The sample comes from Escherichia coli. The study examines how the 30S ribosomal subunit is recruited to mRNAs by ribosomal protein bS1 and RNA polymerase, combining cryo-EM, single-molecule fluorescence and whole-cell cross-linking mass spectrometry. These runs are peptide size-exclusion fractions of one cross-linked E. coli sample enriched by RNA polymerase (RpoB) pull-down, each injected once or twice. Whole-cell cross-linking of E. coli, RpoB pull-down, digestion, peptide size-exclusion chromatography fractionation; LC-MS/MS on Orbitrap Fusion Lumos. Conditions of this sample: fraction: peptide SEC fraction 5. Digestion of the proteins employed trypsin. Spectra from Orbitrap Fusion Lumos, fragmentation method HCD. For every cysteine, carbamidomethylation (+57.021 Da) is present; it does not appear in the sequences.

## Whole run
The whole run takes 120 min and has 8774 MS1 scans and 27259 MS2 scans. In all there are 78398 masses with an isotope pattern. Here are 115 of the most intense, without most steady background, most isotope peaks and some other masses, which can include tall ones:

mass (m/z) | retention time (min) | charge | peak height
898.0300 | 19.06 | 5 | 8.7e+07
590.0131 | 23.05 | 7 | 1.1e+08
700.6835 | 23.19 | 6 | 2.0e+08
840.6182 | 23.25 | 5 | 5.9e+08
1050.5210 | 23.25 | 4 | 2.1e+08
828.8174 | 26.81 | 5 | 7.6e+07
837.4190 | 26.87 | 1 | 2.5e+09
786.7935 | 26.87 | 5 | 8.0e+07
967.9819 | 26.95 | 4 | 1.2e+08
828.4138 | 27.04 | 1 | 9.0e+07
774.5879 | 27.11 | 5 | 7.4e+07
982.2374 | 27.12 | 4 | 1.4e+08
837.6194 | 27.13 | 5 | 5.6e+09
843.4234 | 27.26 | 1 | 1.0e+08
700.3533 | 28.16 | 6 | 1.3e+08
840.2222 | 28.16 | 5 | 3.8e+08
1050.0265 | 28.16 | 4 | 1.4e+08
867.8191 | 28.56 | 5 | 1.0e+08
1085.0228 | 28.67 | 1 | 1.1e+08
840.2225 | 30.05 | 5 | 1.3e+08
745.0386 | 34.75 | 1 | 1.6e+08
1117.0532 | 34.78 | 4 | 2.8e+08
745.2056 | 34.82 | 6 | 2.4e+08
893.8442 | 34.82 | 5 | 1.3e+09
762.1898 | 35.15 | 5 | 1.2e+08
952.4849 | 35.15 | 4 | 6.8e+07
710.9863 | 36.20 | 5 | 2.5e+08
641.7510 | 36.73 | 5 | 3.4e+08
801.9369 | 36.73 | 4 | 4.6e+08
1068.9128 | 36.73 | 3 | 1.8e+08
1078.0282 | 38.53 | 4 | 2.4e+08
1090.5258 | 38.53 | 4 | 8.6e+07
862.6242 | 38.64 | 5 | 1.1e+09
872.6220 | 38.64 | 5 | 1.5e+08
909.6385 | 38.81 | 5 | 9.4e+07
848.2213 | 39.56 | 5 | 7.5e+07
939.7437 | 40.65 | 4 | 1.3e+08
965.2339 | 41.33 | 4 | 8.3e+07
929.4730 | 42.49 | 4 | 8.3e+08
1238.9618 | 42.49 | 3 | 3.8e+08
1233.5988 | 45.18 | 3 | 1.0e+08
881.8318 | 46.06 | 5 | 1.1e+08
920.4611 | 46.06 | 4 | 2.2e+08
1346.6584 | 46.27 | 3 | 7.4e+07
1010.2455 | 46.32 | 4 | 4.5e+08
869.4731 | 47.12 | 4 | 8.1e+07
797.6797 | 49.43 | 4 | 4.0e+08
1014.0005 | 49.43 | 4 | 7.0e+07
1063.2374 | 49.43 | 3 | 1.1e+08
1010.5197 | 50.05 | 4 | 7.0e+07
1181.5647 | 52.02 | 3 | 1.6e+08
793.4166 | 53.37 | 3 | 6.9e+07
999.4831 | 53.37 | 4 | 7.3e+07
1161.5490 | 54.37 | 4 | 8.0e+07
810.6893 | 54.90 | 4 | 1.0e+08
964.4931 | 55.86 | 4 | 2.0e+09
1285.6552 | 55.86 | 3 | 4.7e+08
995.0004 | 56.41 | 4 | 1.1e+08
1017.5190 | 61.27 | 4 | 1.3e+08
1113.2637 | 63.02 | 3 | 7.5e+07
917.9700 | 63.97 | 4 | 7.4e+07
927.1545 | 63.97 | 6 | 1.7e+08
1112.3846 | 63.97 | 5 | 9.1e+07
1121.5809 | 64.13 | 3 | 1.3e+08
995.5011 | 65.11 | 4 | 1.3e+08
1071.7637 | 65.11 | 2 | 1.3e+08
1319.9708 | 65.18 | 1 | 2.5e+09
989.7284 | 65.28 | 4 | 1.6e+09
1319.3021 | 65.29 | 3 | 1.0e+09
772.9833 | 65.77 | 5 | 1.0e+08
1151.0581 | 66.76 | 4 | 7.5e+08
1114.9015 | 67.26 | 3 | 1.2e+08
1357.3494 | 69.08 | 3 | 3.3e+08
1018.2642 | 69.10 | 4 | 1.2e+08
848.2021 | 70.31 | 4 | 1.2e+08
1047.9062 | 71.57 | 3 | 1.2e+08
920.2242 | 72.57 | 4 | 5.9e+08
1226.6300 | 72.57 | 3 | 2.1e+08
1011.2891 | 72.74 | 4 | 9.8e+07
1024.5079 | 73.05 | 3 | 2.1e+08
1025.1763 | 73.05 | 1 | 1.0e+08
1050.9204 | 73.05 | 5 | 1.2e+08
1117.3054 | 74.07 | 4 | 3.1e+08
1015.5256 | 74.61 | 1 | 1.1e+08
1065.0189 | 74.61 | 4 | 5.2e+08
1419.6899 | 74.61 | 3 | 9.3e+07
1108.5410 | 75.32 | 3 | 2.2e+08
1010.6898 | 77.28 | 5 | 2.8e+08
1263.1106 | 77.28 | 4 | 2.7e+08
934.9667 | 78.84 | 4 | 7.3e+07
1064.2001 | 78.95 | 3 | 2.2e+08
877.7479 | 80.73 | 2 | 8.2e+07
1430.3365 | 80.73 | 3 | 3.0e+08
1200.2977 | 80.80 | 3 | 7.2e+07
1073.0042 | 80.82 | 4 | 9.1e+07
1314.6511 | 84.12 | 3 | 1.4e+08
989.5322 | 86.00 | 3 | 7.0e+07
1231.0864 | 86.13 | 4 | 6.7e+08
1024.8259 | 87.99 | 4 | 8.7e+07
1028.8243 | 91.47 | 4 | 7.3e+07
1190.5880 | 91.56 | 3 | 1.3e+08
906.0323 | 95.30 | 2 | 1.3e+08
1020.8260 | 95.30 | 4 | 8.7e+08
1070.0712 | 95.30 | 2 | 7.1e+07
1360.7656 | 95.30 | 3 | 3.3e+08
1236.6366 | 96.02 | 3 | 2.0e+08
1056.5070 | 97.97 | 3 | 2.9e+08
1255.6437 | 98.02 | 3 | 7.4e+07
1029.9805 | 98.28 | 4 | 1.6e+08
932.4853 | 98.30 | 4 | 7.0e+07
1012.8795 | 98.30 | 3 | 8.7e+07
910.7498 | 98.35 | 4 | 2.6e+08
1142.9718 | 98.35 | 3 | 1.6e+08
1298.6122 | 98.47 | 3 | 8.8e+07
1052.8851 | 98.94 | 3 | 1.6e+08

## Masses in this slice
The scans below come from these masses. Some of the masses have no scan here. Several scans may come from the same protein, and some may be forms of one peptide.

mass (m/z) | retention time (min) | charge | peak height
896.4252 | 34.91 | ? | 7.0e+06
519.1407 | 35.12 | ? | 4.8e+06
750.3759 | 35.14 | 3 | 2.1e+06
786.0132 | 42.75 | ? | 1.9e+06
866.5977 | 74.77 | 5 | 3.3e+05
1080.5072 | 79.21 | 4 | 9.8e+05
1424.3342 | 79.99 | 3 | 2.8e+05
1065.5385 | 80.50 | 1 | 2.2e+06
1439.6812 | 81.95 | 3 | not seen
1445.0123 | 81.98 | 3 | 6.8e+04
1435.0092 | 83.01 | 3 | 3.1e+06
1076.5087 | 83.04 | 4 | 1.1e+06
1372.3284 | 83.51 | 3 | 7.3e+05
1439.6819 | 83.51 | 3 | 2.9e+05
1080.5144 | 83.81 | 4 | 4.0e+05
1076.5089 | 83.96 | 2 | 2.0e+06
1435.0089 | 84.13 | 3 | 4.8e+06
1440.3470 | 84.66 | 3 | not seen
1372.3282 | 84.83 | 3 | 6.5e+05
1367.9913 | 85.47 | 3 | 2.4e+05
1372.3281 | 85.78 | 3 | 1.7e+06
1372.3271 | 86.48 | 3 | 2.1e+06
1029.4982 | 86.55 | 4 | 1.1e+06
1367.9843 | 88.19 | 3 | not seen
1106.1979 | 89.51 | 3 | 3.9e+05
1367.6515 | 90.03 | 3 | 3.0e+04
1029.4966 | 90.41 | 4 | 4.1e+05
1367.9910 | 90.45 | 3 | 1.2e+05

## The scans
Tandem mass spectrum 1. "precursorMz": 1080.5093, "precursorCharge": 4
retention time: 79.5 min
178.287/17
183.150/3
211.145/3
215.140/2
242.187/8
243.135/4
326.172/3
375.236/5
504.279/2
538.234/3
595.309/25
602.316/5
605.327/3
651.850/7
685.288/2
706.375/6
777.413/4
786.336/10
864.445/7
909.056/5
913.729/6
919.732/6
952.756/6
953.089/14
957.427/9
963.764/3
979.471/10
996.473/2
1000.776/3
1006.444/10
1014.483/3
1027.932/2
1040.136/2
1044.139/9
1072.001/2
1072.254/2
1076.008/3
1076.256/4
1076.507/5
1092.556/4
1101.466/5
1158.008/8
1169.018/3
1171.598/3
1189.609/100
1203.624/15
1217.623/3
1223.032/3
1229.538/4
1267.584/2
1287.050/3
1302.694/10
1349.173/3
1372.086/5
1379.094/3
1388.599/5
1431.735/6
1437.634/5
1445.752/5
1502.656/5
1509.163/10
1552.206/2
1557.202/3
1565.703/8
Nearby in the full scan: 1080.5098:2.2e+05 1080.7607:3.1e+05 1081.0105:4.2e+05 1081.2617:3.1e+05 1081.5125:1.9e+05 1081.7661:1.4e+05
Candidate: EPISM[Oxidation]ETPIGDDEDSHLGDFIE[Methyl]DTTLELPLDSATTESLR
Posterior probability: 25%
Alternative assignments: EPISM[Oxidation]ETPIGDDEDSHLGDFIEDTTLE[Methyl]LPLDSATTESLR 10%; something else 65%
Peak labels (top candidate):
183.150,PI-CO internal
211.145,PI internal
215.140,TL internal
243.135,LE internal
326.172,PLD internal
375.236,y3
504.279,y4
595.309,y11²⁺
605.327,y5
651.850,y12²⁺
685.288,b6-H2O
706.375,y6
777.413,y7
786.336,b7-H2O
864.445,y8
979.471,y9
996.473,b9-H2O
1014.483,b9
1027.932,b19²⁺
1076.008,precursor-H2O⁴⁺
1076.256,precursor-NH3⁴⁺
1076.507,precursor-NH3⁴⁺ 13C
1092.556,y10
1101.466,b20²⁺
1158.008,b21²⁺
1171.598,y11-H2O
1189.609,y11
1229.538,b22²⁺
1287.050,b23²⁺
1302.694,y12
1379.094,b25-H2O²⁺
1431.735,y13
1509.163,b27²⁺
1565.703,b28²⁺

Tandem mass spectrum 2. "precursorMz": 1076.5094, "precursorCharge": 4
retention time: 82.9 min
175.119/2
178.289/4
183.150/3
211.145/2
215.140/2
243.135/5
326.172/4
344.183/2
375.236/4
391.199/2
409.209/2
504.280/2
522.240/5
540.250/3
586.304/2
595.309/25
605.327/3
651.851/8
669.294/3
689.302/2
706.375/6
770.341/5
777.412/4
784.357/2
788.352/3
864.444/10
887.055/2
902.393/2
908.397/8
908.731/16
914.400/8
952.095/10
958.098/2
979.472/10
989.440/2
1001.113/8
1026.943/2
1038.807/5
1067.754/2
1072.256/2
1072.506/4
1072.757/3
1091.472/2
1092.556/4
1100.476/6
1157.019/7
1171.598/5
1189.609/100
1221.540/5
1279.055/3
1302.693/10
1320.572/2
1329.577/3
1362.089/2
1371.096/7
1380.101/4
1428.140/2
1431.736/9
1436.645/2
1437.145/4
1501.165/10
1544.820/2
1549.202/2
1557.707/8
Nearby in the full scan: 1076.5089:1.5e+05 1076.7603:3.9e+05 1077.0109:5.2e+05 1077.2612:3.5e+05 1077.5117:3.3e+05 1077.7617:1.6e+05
Candidate: unidentified

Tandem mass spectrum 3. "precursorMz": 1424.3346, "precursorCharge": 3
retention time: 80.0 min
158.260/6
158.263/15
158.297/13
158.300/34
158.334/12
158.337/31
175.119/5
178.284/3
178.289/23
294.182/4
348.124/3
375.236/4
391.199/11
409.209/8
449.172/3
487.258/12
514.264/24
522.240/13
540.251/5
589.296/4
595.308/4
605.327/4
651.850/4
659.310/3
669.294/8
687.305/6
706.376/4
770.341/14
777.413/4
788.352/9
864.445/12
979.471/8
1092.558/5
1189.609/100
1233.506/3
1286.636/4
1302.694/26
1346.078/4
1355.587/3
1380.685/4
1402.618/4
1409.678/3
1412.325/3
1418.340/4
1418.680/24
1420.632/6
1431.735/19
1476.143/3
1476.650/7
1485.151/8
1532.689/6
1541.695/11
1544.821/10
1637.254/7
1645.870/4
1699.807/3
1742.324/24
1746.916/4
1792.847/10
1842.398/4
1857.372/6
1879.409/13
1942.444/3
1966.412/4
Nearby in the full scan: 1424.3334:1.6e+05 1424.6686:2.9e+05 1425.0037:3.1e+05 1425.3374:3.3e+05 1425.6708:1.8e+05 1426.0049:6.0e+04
Candidate: EPISMETPIGDDE[Dehydrated]DSHLGDFIEDTTLELPLDSATTESLR
Posterior probability: 20%
Alternative assignments: EPISMETPIGD[Dehydrated]DEDSHLGDFIEDTTLELPLDSATTESLR 15%; EPISMETPIGDD[Dehydrated]EDSHLGDFIEDTTLELPLDSATTESLR 15%; EPISMETPIGDDED[Dehydrated]SHLGDFIEDTTLELPLDSATTESLR 15%; something else 35%
Peak labels (top candidate):
175.119,y1
348.124,SME internal
375.236,y3
409.209,b4-H2O
449.172,SMET internal
540.251,b5-H2O
595.308,y11²⁺
605.327,y5
651.850,y12²⁺
659.310,a6
669.294,b6-H2O
687.305,b6
706.376,y6
770.341,b7-H2O
777.413,y7
788.352,b7
864.445,y8
979.471,y9
1092.558,y10
1189.609,y11
1302.694,y12
1380.685,y25²⁺
1418.340,precursor-H2O³⁺
1420.632,b26²⁺
1431.735,y13
1476.143,b27-H2O²⁺
1476.650,b27-H2O²⁺ 13C
1485.151,b27²⁺
1532.689,b28-H2O²⁺
1541.695,b28²⁺
1544.821,y14
1637.254,y30²⁺
1645.870,y15
1742.324,y32²⁺
1746.916,y16
1792.847,y33²⁺
1857.372,y34²⁺
1966.412,y36²⁺

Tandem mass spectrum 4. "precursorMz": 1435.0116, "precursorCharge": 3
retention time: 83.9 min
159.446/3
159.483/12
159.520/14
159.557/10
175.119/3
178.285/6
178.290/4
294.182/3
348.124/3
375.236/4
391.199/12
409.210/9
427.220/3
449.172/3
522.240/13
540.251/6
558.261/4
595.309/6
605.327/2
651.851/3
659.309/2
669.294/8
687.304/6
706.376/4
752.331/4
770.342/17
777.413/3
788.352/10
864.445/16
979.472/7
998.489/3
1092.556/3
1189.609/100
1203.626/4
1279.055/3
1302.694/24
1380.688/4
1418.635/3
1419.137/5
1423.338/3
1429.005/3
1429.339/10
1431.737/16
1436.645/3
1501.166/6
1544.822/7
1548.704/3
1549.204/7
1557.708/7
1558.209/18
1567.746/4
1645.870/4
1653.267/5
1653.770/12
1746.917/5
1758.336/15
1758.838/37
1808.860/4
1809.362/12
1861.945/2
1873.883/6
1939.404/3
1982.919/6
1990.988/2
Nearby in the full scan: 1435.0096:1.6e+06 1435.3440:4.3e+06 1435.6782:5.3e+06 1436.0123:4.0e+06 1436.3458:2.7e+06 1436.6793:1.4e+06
Candidate: EPISMETPIGDDE[Methyl]DSHLGDFIEDTTLELPLDSATTESLR
Posterior probability: 35%
Alternative assignments: EPISMETPIGD[Methyl]DEDSHLGDFIEDTTLELPLDSATTESLR 15%; EPISMETPIGDD[Methyl]EDSHLGDFIEDTTLELPLDSATTESLR 15%; EPISMETPIGDDED[Methyl]SHLGDFIEDTTLELPLDSATTESLR 15%; something else 20%
Peak labels (top candidate):
175.119,y1
348.124,SME internal
375.236,y3
409.210,b4-H2O
427.220,b4
449.172,SMET internal
540.251,b5-H2O
558.261,b5
595.309,y11²⁺
605.327,y5
651.851,y12²⁺
659.309,a6
669.294,b6-H2O
687.304,b6
706.376,y6
770.342,b7-H2O
777.413,y7
788.352,b7
864.445,y8
979.472,y9
998.489,b9
1092.556,y10
1189.609,y11
1279.055,b23²⁺
1302.694,y12
1380.688,y25²⁺
1429.005,precursor-H2O³⁺
1429.339,precursor-NH3³⁺
1431.737,y13
1436.645,b26²⁺
1501.166,b27²⁺
1544.822,y14
1548.704,b28-H2O²⁺
1549.204,b28-H2O²⁺ 13C
1557.708,b28²⁺
1558.209,b28²⁺ 13C
1645.870,y15
1653.267,y30²⁺
1653.770,b30-H2O²⁺
1746.917,y16
1758.336,y32²⁺
1758.838,y32²⁺ 13C
1808.860,y33²⁺
1809.362,y33²⁺ 13C
1861.945,y17
1990.988,y18

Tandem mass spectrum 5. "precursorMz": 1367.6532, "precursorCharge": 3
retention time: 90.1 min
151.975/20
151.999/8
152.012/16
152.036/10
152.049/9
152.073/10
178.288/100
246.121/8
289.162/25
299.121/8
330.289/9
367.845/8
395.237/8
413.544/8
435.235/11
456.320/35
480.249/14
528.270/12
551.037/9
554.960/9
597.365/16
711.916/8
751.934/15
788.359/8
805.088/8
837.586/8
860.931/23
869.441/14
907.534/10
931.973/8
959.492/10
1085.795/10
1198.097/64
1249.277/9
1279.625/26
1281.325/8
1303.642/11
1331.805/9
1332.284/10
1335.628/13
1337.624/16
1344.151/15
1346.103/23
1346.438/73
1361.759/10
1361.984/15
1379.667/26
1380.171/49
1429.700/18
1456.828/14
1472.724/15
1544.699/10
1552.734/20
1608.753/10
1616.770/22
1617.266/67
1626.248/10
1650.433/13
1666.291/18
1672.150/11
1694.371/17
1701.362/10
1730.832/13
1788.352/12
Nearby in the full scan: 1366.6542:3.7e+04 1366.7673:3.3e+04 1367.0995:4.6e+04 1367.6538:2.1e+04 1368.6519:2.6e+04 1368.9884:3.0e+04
Candidate: IEDGINQVQCSVAEYPEAITYLLEQYDRVEAEEAR
Posterior probability: 90%
Alternative assignments: none in contention
Peak labels:
480.249,y8²⁺
528.270,b5
860.931,y14²⁺
869.441,b8
959.492,y8
1198.097,y20²⁺
1279.625,y21²⁺
1335.628,y22-NH3²⁺
1344.151,y22²⁺
1361.984,precursor-NH3³⁺
1379.667,y23²⁺
1380.171,y23²⁺ 13C
1472.724,y25²⁺
1552.734,y26²⁺
1616.770,y27²⁺
1617.266,y27²⁺ 13C
1666.291,y28²⁺

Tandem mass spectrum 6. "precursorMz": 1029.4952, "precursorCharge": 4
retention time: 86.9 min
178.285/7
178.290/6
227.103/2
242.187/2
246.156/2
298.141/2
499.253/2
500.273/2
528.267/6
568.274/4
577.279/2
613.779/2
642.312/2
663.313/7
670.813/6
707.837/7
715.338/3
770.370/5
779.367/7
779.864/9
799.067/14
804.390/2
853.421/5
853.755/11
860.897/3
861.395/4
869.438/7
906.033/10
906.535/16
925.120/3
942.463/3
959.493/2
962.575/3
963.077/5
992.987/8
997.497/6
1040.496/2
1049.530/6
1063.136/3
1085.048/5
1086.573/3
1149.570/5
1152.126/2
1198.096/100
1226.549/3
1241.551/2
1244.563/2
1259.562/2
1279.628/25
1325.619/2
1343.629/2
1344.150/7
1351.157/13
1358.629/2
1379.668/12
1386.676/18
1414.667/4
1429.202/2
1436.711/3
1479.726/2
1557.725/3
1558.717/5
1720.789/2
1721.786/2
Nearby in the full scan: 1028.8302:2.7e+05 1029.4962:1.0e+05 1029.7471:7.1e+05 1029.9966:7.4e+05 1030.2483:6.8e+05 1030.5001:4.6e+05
Relative to scan 5, the neutral mass is about 14.01 Da heavier. The peaks in common include that scan's b5, b8, y8, y20²⁺ and y21²⁺. Moved by the same mass, divided by the ion's charge: that scan's y22²⁺ to 1351.157, y23²⁺ to 1386.676, y25²⁺ to 1479.726.
Candidate: IEDGINQVQCSVAE[Methyl]YPEAITYLLEQYDRVEAEEAR
Posterior probability: 90%
Alternative assignments: none in contention
Peak labels:
227.103,PE internal
246.156,y2
298.141,PEA internal
500.273,a5
528.267,b5
642.312,b6
770.370,b7
799.067,y20³⁺
804.390,y13²⁺
853.421,y21³⁺
853.755,y21³⁺ 13C
869.438,b8
942.463,y15²⁺
959.493,y8
992.987,y16²⁺
997.497,b9
1049.530,y17²⁺
1085.048,y18²⁺
1149.570,y19²⁺
1198.096,y20²⁺
1226.549,b11-H2O
1244.563,b11
1279.628,y21²⁺
1325.619,b12-H2O
1343.629,b12
1351.157,y22²⁺
1386.676,y23²⁺
1414.667,b13
1479.726,y25²⁺
1557.725,b14
1558.717,b14 13C
1720.789,b15
1721.786,b15 13C

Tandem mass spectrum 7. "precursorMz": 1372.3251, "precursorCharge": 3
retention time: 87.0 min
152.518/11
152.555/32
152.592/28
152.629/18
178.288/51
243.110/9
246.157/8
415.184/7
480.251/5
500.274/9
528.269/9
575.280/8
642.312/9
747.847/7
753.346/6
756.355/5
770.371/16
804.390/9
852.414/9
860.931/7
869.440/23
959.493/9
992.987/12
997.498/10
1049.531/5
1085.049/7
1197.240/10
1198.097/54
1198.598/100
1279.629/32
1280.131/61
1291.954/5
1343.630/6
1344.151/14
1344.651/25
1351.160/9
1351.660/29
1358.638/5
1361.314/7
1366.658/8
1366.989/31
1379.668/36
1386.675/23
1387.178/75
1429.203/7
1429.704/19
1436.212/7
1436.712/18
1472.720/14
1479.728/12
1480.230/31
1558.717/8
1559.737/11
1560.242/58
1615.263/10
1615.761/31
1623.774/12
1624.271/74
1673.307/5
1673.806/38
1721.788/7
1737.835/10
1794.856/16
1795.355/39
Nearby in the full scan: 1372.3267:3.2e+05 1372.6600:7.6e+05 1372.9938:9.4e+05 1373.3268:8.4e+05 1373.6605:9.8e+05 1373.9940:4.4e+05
The same neutral mass as scan 6, at another charge and at about the same time. The peaks in common include scan 6's y16²⁺, y17²⁺, y18²⁺, y20²⁺, y21²⁺, y22²⁺, y23²⁺ and y25²⁺.
Candidate: IEDGINQVQCSVAE[Methyl]YPEAITYLLEQYDRVEAEEAR
Posterior probability: 85%
Alternative assignments: something else 15%
Peak labels:
246.157,y2
415.184,b4
480.251,y8²⁺
500.274,a5
528.269,b5
575.280,y5
642.312,b6
747.847,y12²⁺
753.346,b7-NH3
770.371,b7
804.390,y13²⁺
852.414,b8-NH3
860.931,y14²⁺
869.440,b8
959.493,y8
992.987,y16²⁺
997.498,b9
1049.531,y17²⁺
1085.049,y18²⁺
1198.097,y20²⁺
1198.598,y20²⁺ 13C
1279.629,y21²⁺
1280.131,y21²⁺ 13C
1343.630,b12
1351.160,y22²⁺
1366.658,precursor-NH3³⁺
1366.989,precursor-NH3³⁺ 13C
1386.675,y23²⁺
1387.178,y23²⁺ 13C
1436.212,y24²⁺
1436.712,y24²⁺ 13C
1479.728,y25²⁺
1480.230,y25²⁺ 13C
1559.737,y26²⁺
1615.263,y27-NH3²⁺
1615.761,y27-NH3²⁺ 13C
1623.774,y27²⁺
1673.307,y28²⁺

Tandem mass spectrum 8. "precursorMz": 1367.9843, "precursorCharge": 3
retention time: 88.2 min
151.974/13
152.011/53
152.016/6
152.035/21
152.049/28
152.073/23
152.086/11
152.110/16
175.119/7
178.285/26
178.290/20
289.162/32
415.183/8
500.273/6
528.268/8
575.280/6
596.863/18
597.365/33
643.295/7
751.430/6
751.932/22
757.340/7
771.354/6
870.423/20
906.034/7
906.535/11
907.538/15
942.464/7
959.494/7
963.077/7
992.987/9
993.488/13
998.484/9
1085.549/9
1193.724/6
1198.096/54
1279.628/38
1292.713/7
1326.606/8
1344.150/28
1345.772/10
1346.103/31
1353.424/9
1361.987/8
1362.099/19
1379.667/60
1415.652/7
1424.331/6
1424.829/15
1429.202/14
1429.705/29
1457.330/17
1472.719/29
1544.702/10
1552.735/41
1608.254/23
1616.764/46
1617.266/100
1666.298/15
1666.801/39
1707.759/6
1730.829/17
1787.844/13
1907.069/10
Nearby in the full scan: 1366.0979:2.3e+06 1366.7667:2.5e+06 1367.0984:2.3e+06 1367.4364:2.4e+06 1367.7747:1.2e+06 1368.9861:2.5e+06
Compared with scan 5, this peptide measures about 0.99 Da heavier. The peaks in common include scan 5's y20²⁺, y21²⁺, y22²⁺, y23²⁺, y25²⁺, y26²⁺, y27²⁺ and y28²⁺. Moved by the same mass: scan 5's b8 to 870.423.
Candidate: IEDGIN[Deamidated]QVQCSVAEYPEAITYLLEQYDRVEAEEAR
Posterior probability: 85%
Alternative assignments: IEDGINQ[Deamidated]VQCSVAEYPEAITYLLEQYDRVEAEEAR 10%
Peak labels (top candidate):
175.119,y1
415.183,b4
500.273,a5
528.268,b5
575.280,y5
643.295,b6
771.354,b7
870.423,b8
942.464,y15²⁺
959.494,y8
992.987,y16²⁺
993.488,y16²⁺ 13C
998.484,b9
1198.096,y20²⁺
1279.628,y21²⁺
1326.606,b12-H2O
1344.150,y22²⁺
1361.987,precursor-H2O³⁺
1379.667,y23²⁺
1415.652,b13
1429.202,y24²⁺
1429.705,y24²⁺ 13C
1472.719,y25²⁺
1544.702,b14
1552.735,y26²⁺
1608.254,y27-NH3²⁺
1616.764,y27²⁺
1617.266,y27²⁺ 13C
1666.298,y28²⁺
1666.801,y28²⁺ 13C
1707.759,b15
1787.844,y30²⁺

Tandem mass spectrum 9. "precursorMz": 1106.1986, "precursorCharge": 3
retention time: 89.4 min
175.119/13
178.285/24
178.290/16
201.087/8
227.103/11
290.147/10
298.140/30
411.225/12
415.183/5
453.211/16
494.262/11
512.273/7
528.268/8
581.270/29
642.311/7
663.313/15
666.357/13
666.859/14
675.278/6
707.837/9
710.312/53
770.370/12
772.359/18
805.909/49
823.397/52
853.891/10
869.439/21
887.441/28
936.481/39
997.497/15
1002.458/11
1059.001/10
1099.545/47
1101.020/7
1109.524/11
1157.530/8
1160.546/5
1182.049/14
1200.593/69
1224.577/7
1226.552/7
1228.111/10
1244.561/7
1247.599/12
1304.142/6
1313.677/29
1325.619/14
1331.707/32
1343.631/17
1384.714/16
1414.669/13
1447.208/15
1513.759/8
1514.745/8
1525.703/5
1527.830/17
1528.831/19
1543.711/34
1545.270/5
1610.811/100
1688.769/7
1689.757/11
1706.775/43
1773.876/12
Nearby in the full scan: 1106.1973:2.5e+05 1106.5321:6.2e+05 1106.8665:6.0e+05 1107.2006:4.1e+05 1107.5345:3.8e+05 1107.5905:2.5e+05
Against scan 5, the neutral mass is about 784.36 Da lighter. Shared peaks include that scan's b5 and b8. Shifted by that mass, divided by the ion's charge: scan 5's y20²⁺ to 805.909 (y13²⁺ here), y21²⁺ to 887.441 (y14²⁺ here), y26²⁺ to 1160.546 (y19²⁺ here), y27²⁺ to 1224.577 (y20²⁺ here).
Candidate: IEDGINQVQCSVAEYPEAITYLLEQYDR
Posterior probability: 99%
Alternative assignments: none in contention
Peak labels:
175.119,y1
201.087,AE internal
227.103,PE internal
290.147,y2
298.140,PEA internal
411.225,PEAI internal
415.183,b4
453.211,y3
512.273,PEAIT internal
528.268,b5
581.270,y4
642.311,b6
710.312,y5
770.370,b7
805.909,y13²⁺
823.397,y6
869.439,b8
887.441,y14²⁺
936.481,y7
997.497,b9
1099.545,y8
1157.530,b10
1160.546,y19²⁺
1200.593,y9
1224.577,y20²⁺
1226.552,b11-H2O
1244.561,b11
1313.677,y10
1325.619,b12-H2O
1343.631,b12
1384.714,y11
1414.669,b13
1513.759,y12
1525.703,b14-H2O
1543.711,b14
1610.811,y13
1688.769,b15-H2O
1689.757,b15-NH3
1706.775,b15
1773.876,y14

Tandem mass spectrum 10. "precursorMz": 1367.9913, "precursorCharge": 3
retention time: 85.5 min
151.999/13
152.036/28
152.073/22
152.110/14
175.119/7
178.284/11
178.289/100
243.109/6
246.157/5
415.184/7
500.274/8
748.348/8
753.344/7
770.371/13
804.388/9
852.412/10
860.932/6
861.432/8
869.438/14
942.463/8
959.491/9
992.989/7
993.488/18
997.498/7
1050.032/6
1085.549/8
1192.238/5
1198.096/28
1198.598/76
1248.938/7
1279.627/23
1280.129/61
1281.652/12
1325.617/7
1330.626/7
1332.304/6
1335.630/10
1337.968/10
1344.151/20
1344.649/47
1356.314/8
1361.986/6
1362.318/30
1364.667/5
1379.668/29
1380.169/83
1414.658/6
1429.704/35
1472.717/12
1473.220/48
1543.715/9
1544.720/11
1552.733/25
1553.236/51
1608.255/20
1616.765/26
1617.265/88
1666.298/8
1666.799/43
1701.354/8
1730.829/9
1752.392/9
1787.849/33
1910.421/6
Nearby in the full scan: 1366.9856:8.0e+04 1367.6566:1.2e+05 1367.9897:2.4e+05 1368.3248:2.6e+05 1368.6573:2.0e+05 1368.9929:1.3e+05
The same precursor as scan 8, but 3 min earlier. A modification may sit on another residue here, which would move the fragments between the two sites. Recurring here: scan 8's b4, y1, y8 and y30²⁺.
Candidate: IEDGINQVQCSVAEYPEAITYLLEQ[Deamidated]YDRVEAEEAR
Posterior probability: 75%
Alternative assignments: something else 25%
Peak labels:
175.119,y1
243.109,NQ internal
246.157,y2
415.184,b4
748.348,y12²⁺
753.344,b7-NH3
770.371,b7
852.412,b8-NH3
861.432,y14²⁺
869.438,b8
942.463,y8-NH3
959.491,y8
993.488,y16²⁺
997.498,b9
1050.032,y17²⁺
1085.549,y18²⁺
1198.598,y20²⁺
1248.938,y32³⁺
1280.129,y21²⁺
1325.617,b12-H2O
1335.630,y22-H2O²⁺
1344.649,y22²⁺
1361.986,precursor-H2O³⁺
1362.318,precursor-NH3³⁺
1380.169,y23²⁺
1414.658,b13
1429.704,y24²⁺
1473.220,y25²⁺
1543.715,b14
1544.720,y26-NH3²⁺
1553.236,y26²⁺
1608.255,y27-H2O²⁺
1617.265,y27²⁺
1666.799,y28²⁺
1730.829,y29²⁺
1787.849,y30²⁺

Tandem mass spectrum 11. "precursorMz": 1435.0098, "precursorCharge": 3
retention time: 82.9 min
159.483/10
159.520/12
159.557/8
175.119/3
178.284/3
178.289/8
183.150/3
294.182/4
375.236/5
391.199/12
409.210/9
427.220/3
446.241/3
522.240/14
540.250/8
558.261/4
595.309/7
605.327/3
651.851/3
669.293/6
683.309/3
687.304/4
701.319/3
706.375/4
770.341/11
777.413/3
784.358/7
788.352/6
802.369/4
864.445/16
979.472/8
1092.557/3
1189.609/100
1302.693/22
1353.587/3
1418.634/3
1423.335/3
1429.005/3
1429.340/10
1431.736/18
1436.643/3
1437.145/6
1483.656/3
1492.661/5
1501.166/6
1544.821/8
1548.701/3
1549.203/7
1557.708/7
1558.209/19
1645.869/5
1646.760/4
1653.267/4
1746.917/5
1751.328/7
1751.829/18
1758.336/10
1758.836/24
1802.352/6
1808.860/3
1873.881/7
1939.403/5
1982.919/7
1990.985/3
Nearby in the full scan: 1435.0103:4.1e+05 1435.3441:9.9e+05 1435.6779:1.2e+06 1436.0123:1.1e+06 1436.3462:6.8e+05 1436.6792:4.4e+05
Candidate: no reliable match

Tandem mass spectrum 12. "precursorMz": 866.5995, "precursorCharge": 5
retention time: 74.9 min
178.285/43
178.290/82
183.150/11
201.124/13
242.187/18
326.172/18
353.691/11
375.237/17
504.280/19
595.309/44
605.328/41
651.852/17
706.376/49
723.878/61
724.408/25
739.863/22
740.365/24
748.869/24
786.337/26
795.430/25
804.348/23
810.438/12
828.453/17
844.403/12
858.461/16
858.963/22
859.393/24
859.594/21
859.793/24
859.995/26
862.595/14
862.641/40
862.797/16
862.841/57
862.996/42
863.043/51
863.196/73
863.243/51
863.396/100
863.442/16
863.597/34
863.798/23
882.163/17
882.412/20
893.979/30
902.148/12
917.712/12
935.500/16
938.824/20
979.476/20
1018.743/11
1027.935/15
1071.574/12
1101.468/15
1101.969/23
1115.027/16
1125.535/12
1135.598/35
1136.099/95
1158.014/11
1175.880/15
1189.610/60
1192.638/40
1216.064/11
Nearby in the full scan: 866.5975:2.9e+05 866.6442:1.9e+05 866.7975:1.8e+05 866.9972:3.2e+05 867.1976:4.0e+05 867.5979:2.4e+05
Candidate: EPISM[Oxidation]ETPIGDDEDSHLGDFIEDTTLELPLDSATTESLR with an aluminium ion in place of three protons (+23.958 Da); the site is not settled
Posterior probability: 40%
Alternative assignments: something else 60%
Peak labels:
326.172,PLD internal
353.691,y6²⁺
375.237,y3
504.280,y4
595.309,y11²⁺
605.328,y5
651.852,y12²⁺
706.376,y6
786.337,b7-H2O
804.348,b7
862.996,precursor-H2O⁵⁺
863.196,precursor-NH3⁵⁺
863.396,precursor-NH3⁵⁺ 13C
863.597,precursor-NH3⁵⁺ 13C2
863.798,precursor-NH3⁵⁺ 13C3
979.476,y9
1027.935,b19²⁺
1101.468,b20²⁺
1101.969,b20²⁺ 13C
1158.014,b21²⁺
1175.880,y32³⁺
1189.610,y11

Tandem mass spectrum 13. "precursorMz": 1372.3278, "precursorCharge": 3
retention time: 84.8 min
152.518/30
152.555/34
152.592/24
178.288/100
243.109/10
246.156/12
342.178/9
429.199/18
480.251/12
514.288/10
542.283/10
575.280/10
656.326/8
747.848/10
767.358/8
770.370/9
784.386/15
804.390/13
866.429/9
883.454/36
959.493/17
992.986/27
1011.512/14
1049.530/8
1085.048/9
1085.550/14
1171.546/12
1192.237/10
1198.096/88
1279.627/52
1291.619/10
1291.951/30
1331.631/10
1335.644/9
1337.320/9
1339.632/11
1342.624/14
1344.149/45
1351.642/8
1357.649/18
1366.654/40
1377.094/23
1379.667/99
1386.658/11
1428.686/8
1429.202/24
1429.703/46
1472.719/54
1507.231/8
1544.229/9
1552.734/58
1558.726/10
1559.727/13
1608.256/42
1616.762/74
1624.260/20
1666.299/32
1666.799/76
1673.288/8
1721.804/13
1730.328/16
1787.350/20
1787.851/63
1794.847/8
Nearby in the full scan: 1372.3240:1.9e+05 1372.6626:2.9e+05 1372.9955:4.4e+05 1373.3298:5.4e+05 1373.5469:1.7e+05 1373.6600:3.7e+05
Candidate: unknown

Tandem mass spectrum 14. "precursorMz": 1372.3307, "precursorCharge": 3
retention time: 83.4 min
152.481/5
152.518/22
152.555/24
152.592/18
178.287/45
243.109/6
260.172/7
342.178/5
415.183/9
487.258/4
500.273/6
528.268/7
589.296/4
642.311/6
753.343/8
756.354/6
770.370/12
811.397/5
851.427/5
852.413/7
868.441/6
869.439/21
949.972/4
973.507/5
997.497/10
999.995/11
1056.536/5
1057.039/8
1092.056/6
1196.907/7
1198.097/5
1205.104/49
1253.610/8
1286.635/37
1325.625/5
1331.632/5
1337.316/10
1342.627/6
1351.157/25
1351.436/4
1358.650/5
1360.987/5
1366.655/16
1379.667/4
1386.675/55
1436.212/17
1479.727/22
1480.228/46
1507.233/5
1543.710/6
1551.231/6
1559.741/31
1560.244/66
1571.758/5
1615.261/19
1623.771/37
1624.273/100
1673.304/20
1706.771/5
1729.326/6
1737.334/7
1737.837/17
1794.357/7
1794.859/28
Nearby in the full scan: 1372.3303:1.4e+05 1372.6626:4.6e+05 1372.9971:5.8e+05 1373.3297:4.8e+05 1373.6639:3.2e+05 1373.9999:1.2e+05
Candidate: IEDGINQVQCSVAEYPEAITYLLEQYDRVEAE[Methyl]EAR
Posterior probability: 35%
Alternative assignments: IEDGINQVQCSVAEYPEAITYLLEQYDRVEAEE[Methyl]AR 35%; IEDGINQVQCSVAEYPEAITYLLEQYDRVEAEEAR[Methyl] 20%; something else 10%
Peak labels (top candidate):
243.109,NQ internal
342.178,NQV internal
415.183,b4
487.258,y8²⁺
500.273,a5
528.268,b5
589.296,y5
642.311,b6
753.343,b7-NH3
770.370,b7
811.397,y13²⁺
851.427,b8-H2O
852.413,b8-NH3
869.439,b8
973.507,y8
997.497,b9
999.995,y16²⁺
1056.536,y17²⁺
1057.039,y17²⁺ 13C
1092.056,y18²⁺
1205.104,y20²⁺
1286.635,y21²⁺
1325.625,b12-H2O
1351.157,y22²⁺
1366.655,precursor-NH3³⁺
1379.667,y11
1386.675,y23²⁺
1436.212,y24²⁺
1479.727,y25²⁺
1480.228,y25²⁺ 13C
1543.710,b14
1551.231,y26-NH3²⁺
1559.741,y26²⁺
1560.244,y26²⁺ 13C
1615.261,y27-NH3²⁺
1623.771,y27²⁺
1624.273,y27²⁺ 13C
1673.304,y28²⁺
1706.771,b15
1737.334,y29²⁺
1737.837,y29²⁺ 13C
1794.357,y30²⁺

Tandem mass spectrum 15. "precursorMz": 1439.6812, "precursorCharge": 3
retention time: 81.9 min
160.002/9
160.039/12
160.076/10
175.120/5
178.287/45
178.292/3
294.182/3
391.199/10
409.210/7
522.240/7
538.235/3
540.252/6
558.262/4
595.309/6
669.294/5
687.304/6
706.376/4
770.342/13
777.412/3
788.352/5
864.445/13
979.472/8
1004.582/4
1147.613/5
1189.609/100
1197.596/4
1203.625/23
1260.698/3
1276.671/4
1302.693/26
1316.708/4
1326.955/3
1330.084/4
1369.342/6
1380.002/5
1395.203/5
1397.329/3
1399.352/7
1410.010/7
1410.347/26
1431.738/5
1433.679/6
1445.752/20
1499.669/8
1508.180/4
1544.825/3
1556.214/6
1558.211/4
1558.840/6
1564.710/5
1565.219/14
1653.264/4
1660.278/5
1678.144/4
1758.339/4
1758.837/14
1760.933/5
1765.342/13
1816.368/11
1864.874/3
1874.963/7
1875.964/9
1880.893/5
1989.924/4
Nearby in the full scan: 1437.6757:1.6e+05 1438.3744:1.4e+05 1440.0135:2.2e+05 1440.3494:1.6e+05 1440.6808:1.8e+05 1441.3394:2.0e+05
Candidate: no peptide assigned

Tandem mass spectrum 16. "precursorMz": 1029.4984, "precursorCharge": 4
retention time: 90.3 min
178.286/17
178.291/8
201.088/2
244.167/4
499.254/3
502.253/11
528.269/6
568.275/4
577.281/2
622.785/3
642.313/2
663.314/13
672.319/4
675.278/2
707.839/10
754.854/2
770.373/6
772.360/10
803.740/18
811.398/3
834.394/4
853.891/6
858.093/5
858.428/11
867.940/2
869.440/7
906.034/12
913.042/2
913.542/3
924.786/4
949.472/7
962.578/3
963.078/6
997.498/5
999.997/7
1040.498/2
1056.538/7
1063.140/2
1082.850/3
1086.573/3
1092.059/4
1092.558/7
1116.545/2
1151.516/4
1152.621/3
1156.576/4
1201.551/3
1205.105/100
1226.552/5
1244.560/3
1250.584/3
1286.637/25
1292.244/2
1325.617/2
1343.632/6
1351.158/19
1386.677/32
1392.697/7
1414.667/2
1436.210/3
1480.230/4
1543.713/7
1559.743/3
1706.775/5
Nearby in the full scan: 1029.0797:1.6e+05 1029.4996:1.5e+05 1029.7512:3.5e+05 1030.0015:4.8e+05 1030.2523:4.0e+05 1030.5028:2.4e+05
Candidate: IEDGINQVQCSVAEYPEAITYLLEQYDRVEAEE[Methyl]AR
Posterior probability: 15%
Alternative assignments: IEDGINQVQCSVAEYPEAITYLLEQYDRVE[Methyl]AEEAR 15%; IEDGINQVQCSVAEYPEAITYLLEQYDRVEAE[Methyl]EAR 15%; IEDGINQVQCSVAEYPEAITYLLE[Methyl]QYDRVEAEEAR 15%; something else 40%
Peak labels (top candidate):
201.088,AE internal
528.269,b5
642.313,b6
754.854,y12²⁺
770.373,b7
803.740,y20³⁺
811.398,y13²⁺
858.093,y21³⁺
858.428,y21³⁺ 13C
867.940,y14²⁺
869.440,b8
924.786,y23³⁺
949.472,y15²⁺
997.498,b9
999.997,y16²⁺
1056.538,y17²⁺
1082.850,y27³⁺
1092.059,y18²⁺
1092.558,y18²⁺ 13C
1156.576,y19²⁺
1205.105,y20²⁺
1226.552,b11-H2O
1244.560,b11
1286.637,y21²⁺
1325.617,b12-H2O
1343.632,b12
1351.158,y22²⁺
1386.677,y23²⁺
1414.667,b13
1436.210,y24²⁺
1543.713,b14
1559.743,y26²⁺
1706.775,b15

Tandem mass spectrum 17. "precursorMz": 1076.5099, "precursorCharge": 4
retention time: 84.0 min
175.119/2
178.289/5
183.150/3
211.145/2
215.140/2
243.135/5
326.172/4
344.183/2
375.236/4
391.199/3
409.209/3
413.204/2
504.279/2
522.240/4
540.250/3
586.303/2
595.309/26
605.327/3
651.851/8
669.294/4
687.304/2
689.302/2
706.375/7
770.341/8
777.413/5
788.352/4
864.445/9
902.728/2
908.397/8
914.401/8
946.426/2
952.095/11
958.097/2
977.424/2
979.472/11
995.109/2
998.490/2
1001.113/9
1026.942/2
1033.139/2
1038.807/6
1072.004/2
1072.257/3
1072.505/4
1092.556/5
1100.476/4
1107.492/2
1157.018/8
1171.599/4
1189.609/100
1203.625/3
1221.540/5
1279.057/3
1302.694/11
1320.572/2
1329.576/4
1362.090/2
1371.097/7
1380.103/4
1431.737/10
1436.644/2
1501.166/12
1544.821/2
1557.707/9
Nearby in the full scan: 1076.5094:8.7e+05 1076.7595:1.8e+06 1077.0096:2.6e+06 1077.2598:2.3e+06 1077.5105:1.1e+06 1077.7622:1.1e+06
Candidate: none found

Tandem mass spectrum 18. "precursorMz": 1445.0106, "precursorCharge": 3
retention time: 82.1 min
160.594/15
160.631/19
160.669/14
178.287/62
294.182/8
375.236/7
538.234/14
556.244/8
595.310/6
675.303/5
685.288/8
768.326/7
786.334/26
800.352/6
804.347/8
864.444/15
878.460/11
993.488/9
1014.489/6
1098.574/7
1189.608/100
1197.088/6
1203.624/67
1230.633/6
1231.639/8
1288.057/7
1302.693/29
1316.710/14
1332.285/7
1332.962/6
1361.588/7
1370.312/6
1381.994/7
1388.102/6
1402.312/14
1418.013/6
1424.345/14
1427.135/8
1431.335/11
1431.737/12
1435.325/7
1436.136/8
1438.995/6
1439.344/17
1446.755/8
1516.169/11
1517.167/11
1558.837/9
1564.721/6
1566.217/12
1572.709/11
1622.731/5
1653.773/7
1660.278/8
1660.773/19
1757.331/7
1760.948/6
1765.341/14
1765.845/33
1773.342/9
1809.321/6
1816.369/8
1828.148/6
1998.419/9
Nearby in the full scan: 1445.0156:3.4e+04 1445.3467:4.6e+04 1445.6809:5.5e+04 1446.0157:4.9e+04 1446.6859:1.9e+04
Candidate: no peptide assigned

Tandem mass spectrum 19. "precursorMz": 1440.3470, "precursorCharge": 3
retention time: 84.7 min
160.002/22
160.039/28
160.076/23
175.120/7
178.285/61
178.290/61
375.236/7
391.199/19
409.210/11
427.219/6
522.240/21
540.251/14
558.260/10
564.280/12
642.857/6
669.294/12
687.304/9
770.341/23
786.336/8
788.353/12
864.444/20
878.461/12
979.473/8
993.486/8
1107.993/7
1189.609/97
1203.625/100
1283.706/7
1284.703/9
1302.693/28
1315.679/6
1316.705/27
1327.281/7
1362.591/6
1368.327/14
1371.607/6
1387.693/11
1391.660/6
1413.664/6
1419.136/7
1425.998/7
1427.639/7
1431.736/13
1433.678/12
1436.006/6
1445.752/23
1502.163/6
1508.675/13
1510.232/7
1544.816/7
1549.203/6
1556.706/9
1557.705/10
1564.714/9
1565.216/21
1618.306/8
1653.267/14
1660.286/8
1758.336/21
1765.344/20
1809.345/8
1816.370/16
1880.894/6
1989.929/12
Candidate: EPISMETP[Oxidation]IGDDEDSHLGDFIEDTTLE[Methyl]LPLDSATTESLR
Posterior probability: 40%
Alternative assignments: something else 60%
Peak labels:
175.120,y1
375.236,y3
409.210,b4-H2O
427.219,b4
540.251,b5-H2O
558.260,b5
669.294,b6-H2O
687.304,b6
770.341,b7-H2O
788.353,b7
864.444,y8
979.473,y9
1189.609,y11
1302.693,y12
1327.281,y36³⁺
1387.693,y25²⁺
1445.752,y13
1556.706,b28-H2O²⁺
1653.267,y30²⁺

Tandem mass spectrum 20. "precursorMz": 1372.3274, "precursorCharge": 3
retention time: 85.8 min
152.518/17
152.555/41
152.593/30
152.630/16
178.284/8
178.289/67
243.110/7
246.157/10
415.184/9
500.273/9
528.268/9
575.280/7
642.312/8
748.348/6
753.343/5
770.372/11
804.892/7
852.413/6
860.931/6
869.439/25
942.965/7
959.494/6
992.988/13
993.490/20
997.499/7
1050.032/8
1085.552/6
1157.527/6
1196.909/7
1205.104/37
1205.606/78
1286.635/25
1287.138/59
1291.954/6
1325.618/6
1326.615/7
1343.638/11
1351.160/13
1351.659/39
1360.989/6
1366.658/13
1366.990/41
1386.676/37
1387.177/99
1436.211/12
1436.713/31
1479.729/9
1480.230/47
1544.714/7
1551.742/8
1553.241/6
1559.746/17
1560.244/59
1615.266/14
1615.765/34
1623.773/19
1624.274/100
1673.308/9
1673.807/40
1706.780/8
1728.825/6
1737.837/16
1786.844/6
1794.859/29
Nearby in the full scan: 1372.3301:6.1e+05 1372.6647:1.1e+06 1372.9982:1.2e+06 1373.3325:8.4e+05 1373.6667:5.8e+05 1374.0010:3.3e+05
The same precursor as scan 7. A modification may sit on another residue here, which would move the fragments between the two sites. Recurring here: that scan's y16²⁺, y22²⁺, y23²⁺, y24²⁺, y25²⁺, y26²⁺, y27²⁺ and y28²⁺.
Candidate: IEDGINQVQCSVAEYPE[Methyl]AITYLLEQYDRVEAEEAR
Posterior probability: 85%
Alternative assignments: something else 15%
Peak labels:
246.157,y2
415.184,b4
500.273,a5
528.268,b5
575.280,y5
642.312,b6
753.343,b7-NH3
770.372,b7
852.413,b8-NH3
860.931,y14²⁺
869.439,b8
959.494,y8
992.988,y16²⁺
993.490,y16²⁺ 13C
997.499,b9
1157.527,b10
1205.104,y20²⁺
1205.606,y20²⁺ 13C
1286.635,y21²⁺
1287.138,y21²⁺ 13C
1325.618,b12-H2O
1326.615,b12-NH3
1343.638,b12
1351.160,y22²⁺
1351.659,y22²⁺ 13C
1366.658,precursor-NH3³⁺
1366.990,precursor-NH3³⁺ 13C
1386.676,y23²⁺
1387.177,y23²⁺ 13C
1436.211,y24²⁺
1436.713,y24²⁺ 13C
1479.729,y25²⁺
1559.746,y26²⁺
1560.244,y26²⁺ 13C
1615.266,y27-NH3²⁺
1615.765,y27-NH3²⁺ 13C
1623.773,y27²⁺
1673.308,y28²⁺
1706.780,b15
1728.825,y29-NH3²⁺

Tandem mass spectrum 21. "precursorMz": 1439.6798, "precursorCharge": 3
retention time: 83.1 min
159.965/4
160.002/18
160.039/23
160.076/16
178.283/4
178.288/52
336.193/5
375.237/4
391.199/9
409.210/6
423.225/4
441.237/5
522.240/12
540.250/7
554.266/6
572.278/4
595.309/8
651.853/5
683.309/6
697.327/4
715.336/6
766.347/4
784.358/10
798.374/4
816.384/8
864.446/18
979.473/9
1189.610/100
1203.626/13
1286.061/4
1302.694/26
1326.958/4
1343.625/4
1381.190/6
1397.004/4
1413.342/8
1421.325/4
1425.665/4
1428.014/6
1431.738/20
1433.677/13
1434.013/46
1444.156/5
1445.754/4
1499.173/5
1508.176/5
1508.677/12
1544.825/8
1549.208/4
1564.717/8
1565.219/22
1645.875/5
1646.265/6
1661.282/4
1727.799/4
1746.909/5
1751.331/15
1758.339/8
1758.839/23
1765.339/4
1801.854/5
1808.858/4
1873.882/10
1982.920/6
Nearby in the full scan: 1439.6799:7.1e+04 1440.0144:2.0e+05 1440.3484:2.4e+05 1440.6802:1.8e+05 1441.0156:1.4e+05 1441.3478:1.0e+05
Candidate: E[Methyl]PISME[Methyl]TPIGDDEDSHLGDFIEDTTLELPLDSATTESLR
Posterior probability: 40%
Alternative assignments: something else 60%
Peak labels:
336.193,b3-H2O
375.237,y3
423.225,b4-H2O
441.237,b4
554.266,b5-H2O
572.278,b5
595.309,y11²⁺
651.853,y12²⁺
697.327,b6-H2O
715.336,b6
798.374,b7-H2O
816.384,b7
864.446,y8
979.473,y9
1189.610,y11
1286.061,b23²⁺
1302.694,y12
1431.738,y13
1433.677,precursor-H2O³⁺
1434.013,precursor-NH3³⁺
1499.173,b27-H2O²⁺
1508.176,b27²⁺
1508.677,b27²⁺ 13C
1544.825,y14
1564.717,b28²⁺
1565.219,b28²⁺ 13C
1645.875,y15
1646.265,y30²⁺
1746.909,y16
1751.331,y32²⁺
1801.854,y33²⁺

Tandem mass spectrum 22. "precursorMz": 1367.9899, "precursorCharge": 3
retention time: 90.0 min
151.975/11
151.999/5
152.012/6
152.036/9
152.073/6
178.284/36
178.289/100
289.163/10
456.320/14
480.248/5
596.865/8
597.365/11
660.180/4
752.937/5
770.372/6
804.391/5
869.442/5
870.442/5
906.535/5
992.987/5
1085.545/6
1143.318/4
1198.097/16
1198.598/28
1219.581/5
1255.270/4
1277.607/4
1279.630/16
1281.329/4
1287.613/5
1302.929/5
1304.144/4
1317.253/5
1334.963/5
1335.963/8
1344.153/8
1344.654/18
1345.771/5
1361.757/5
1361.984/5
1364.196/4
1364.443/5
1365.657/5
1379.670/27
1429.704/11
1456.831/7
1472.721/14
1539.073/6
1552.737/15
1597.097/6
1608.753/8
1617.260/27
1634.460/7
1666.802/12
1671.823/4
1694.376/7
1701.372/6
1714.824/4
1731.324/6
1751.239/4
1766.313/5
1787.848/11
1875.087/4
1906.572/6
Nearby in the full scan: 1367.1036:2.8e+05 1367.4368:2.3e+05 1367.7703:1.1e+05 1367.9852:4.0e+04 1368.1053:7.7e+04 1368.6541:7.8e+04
The same precursor as scan 8, but 2 min later. A modification may sit on another residue here, which would move the fragments between the two sites. Recurring here: that scan's y16²⁺, y20²⁺, y21²⁺, y22²⁺, y23²⁺, y25²⁺, y26²⁺ and y30²⁺.
Candidate: IEDGINQVQ[Deamidated]CSVAEYPEAITYLLEQYDRVEAEEAR
Posterior probability: 85%
Alternative assignments: something else 15%
Peak labels:
480.248,y8²⁺
770.372,b7
804.391,y13²⁺
869.442,b8
870.442,b8 13C
992.987,y16²⁺
1198.097,y20²⁺
1198.598,y20²⁺ 13C
1219.581,y10-H2O
1279.630,y21²⁺
1344.153,y22²⁺
1344.654,y22²⁺ 13C
1361.984,precursor-H2O³⁺
1365.657,y11
1379.670,y23²⁺
1472.721,y25²⁺
1552.737,y26²⁺
1608.753,y27-NH3²⁺
1617.260,y27²⁺
1666.802,y28²⁺
1787.848,y30²⁺

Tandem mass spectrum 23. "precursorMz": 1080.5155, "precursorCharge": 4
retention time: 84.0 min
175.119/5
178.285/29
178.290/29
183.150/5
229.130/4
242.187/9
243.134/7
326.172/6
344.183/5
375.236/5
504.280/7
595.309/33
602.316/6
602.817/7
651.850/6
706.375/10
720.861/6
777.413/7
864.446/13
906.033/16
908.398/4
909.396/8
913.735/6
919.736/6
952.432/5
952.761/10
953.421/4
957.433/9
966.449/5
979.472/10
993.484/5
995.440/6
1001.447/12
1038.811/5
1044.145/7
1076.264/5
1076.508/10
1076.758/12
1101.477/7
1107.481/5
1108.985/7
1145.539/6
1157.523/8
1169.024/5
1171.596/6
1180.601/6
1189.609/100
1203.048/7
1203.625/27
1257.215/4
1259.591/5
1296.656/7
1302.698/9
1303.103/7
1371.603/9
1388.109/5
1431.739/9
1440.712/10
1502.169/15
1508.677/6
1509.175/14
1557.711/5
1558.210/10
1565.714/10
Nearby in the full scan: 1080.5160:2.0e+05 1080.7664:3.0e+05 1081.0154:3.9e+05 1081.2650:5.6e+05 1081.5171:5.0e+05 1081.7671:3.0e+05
Candidate: unidentified

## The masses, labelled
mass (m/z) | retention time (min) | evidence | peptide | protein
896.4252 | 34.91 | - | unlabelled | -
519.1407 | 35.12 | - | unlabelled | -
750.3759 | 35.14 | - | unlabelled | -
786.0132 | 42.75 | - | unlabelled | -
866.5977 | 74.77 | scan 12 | EPISM[Oxidation]ETPIGDDEDSHLGDFIEDTTLELPLDSATTESLR + an aluminium ion in place of three protons (+23.958 Da) (site open) (only a guess) | rpoD, if the peptide is right
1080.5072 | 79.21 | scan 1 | EPISM[Oxidation]ETPIGDDEDSHLGDFIE[Methyl]DTTLELPLDSATTESLR (only a guess) | rpoD, if the peptide is right
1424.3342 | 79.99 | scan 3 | EPISMETPIGDDE[Dehydrated]DSHLGDFIEDTTLELPLDSATTESLR (only a guess) | rpoD, if the peptide is right
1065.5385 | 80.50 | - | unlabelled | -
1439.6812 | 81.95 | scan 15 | unlabelled | -
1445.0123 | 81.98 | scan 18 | unlabelled | -
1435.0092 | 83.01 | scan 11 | unlabelled | -
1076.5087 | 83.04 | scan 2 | unlabelled | -
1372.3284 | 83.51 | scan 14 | IEDGINQVQCSVAEYPEAITYLLEQYDRVEAE[Methyl]EAR (site uncertain) | rpoD
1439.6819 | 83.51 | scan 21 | E[Methyl]PISME[Methyl]TPIGDDEDSHLGDFIEDTTLELPLDSATTESLR (only a guess) | rpoD, if the peptide is right
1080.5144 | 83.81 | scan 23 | unlabelled | -
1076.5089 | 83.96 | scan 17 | unlabelled | -
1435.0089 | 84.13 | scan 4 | EPISMETPIGDDE[Methyl]DSHLGDFIEDTTLELPLDSATTESLR (site uncertain) | rpoD
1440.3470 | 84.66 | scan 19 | EPISMETP[Oxidation]IGDDEDSHLGDFIEDTTLE[Methyl]LPLDSATTESLR (only a guess) | rpoD, if the peptide is right
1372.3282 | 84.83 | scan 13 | unlabelled | -
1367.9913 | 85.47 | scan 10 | IEDGINQVQCSVAEYPEAITYLLEQ[Deamidated]YDRVEAEEAR (uncertain) | rpoD, if the peptide is right
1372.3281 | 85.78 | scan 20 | IEDGINQVQCSVAEYPE[Methyl]AITYLLEQYDRVEAEEAR | rpoD
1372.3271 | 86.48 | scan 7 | IEDGINQVQCSVAE[Methyl]YPEAITYLLEQYDRVEAEEAR | rpoD
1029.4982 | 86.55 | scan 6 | IEDGINQVQCSVAE[Methyl]YPEAITYLLEQYDRVEAEEAR | rpoD
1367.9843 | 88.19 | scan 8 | IEDGIN[Deamidated]QVQCSVAEYPEAITYLLEQYDRVEAEEAR (site uncertain) | rpoD
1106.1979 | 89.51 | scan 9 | IEDGINQVQCSVAEYPEAITYLLEQYDR | rpoD
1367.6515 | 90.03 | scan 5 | IEDGINQVQCSVAEYPEAITYLLEQYDRVEAEEAR | rpoD
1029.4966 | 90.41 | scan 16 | IEDGINQVQCSVAEYPEAITYLLEQYDRVEAEE[Methyl]AR (only a guess) | rpoD, if the peptide is right
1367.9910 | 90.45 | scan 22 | IEDGINQVQ[Deamidated]CSVAEYPEAITYLLEQYDRVEAEEAR | rpoD

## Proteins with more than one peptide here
- Scans 4, 5, 6, 7, 8, 9, 14, 20 and 22: 3 peptides of RNA polymerase sigma factor RpoD (rpoD, P00579). These scans cover residues 123-157 and 503-541 of its 613 residues. Scans 1, 3, 10, 12, 16, 19 and 21 may belong here too.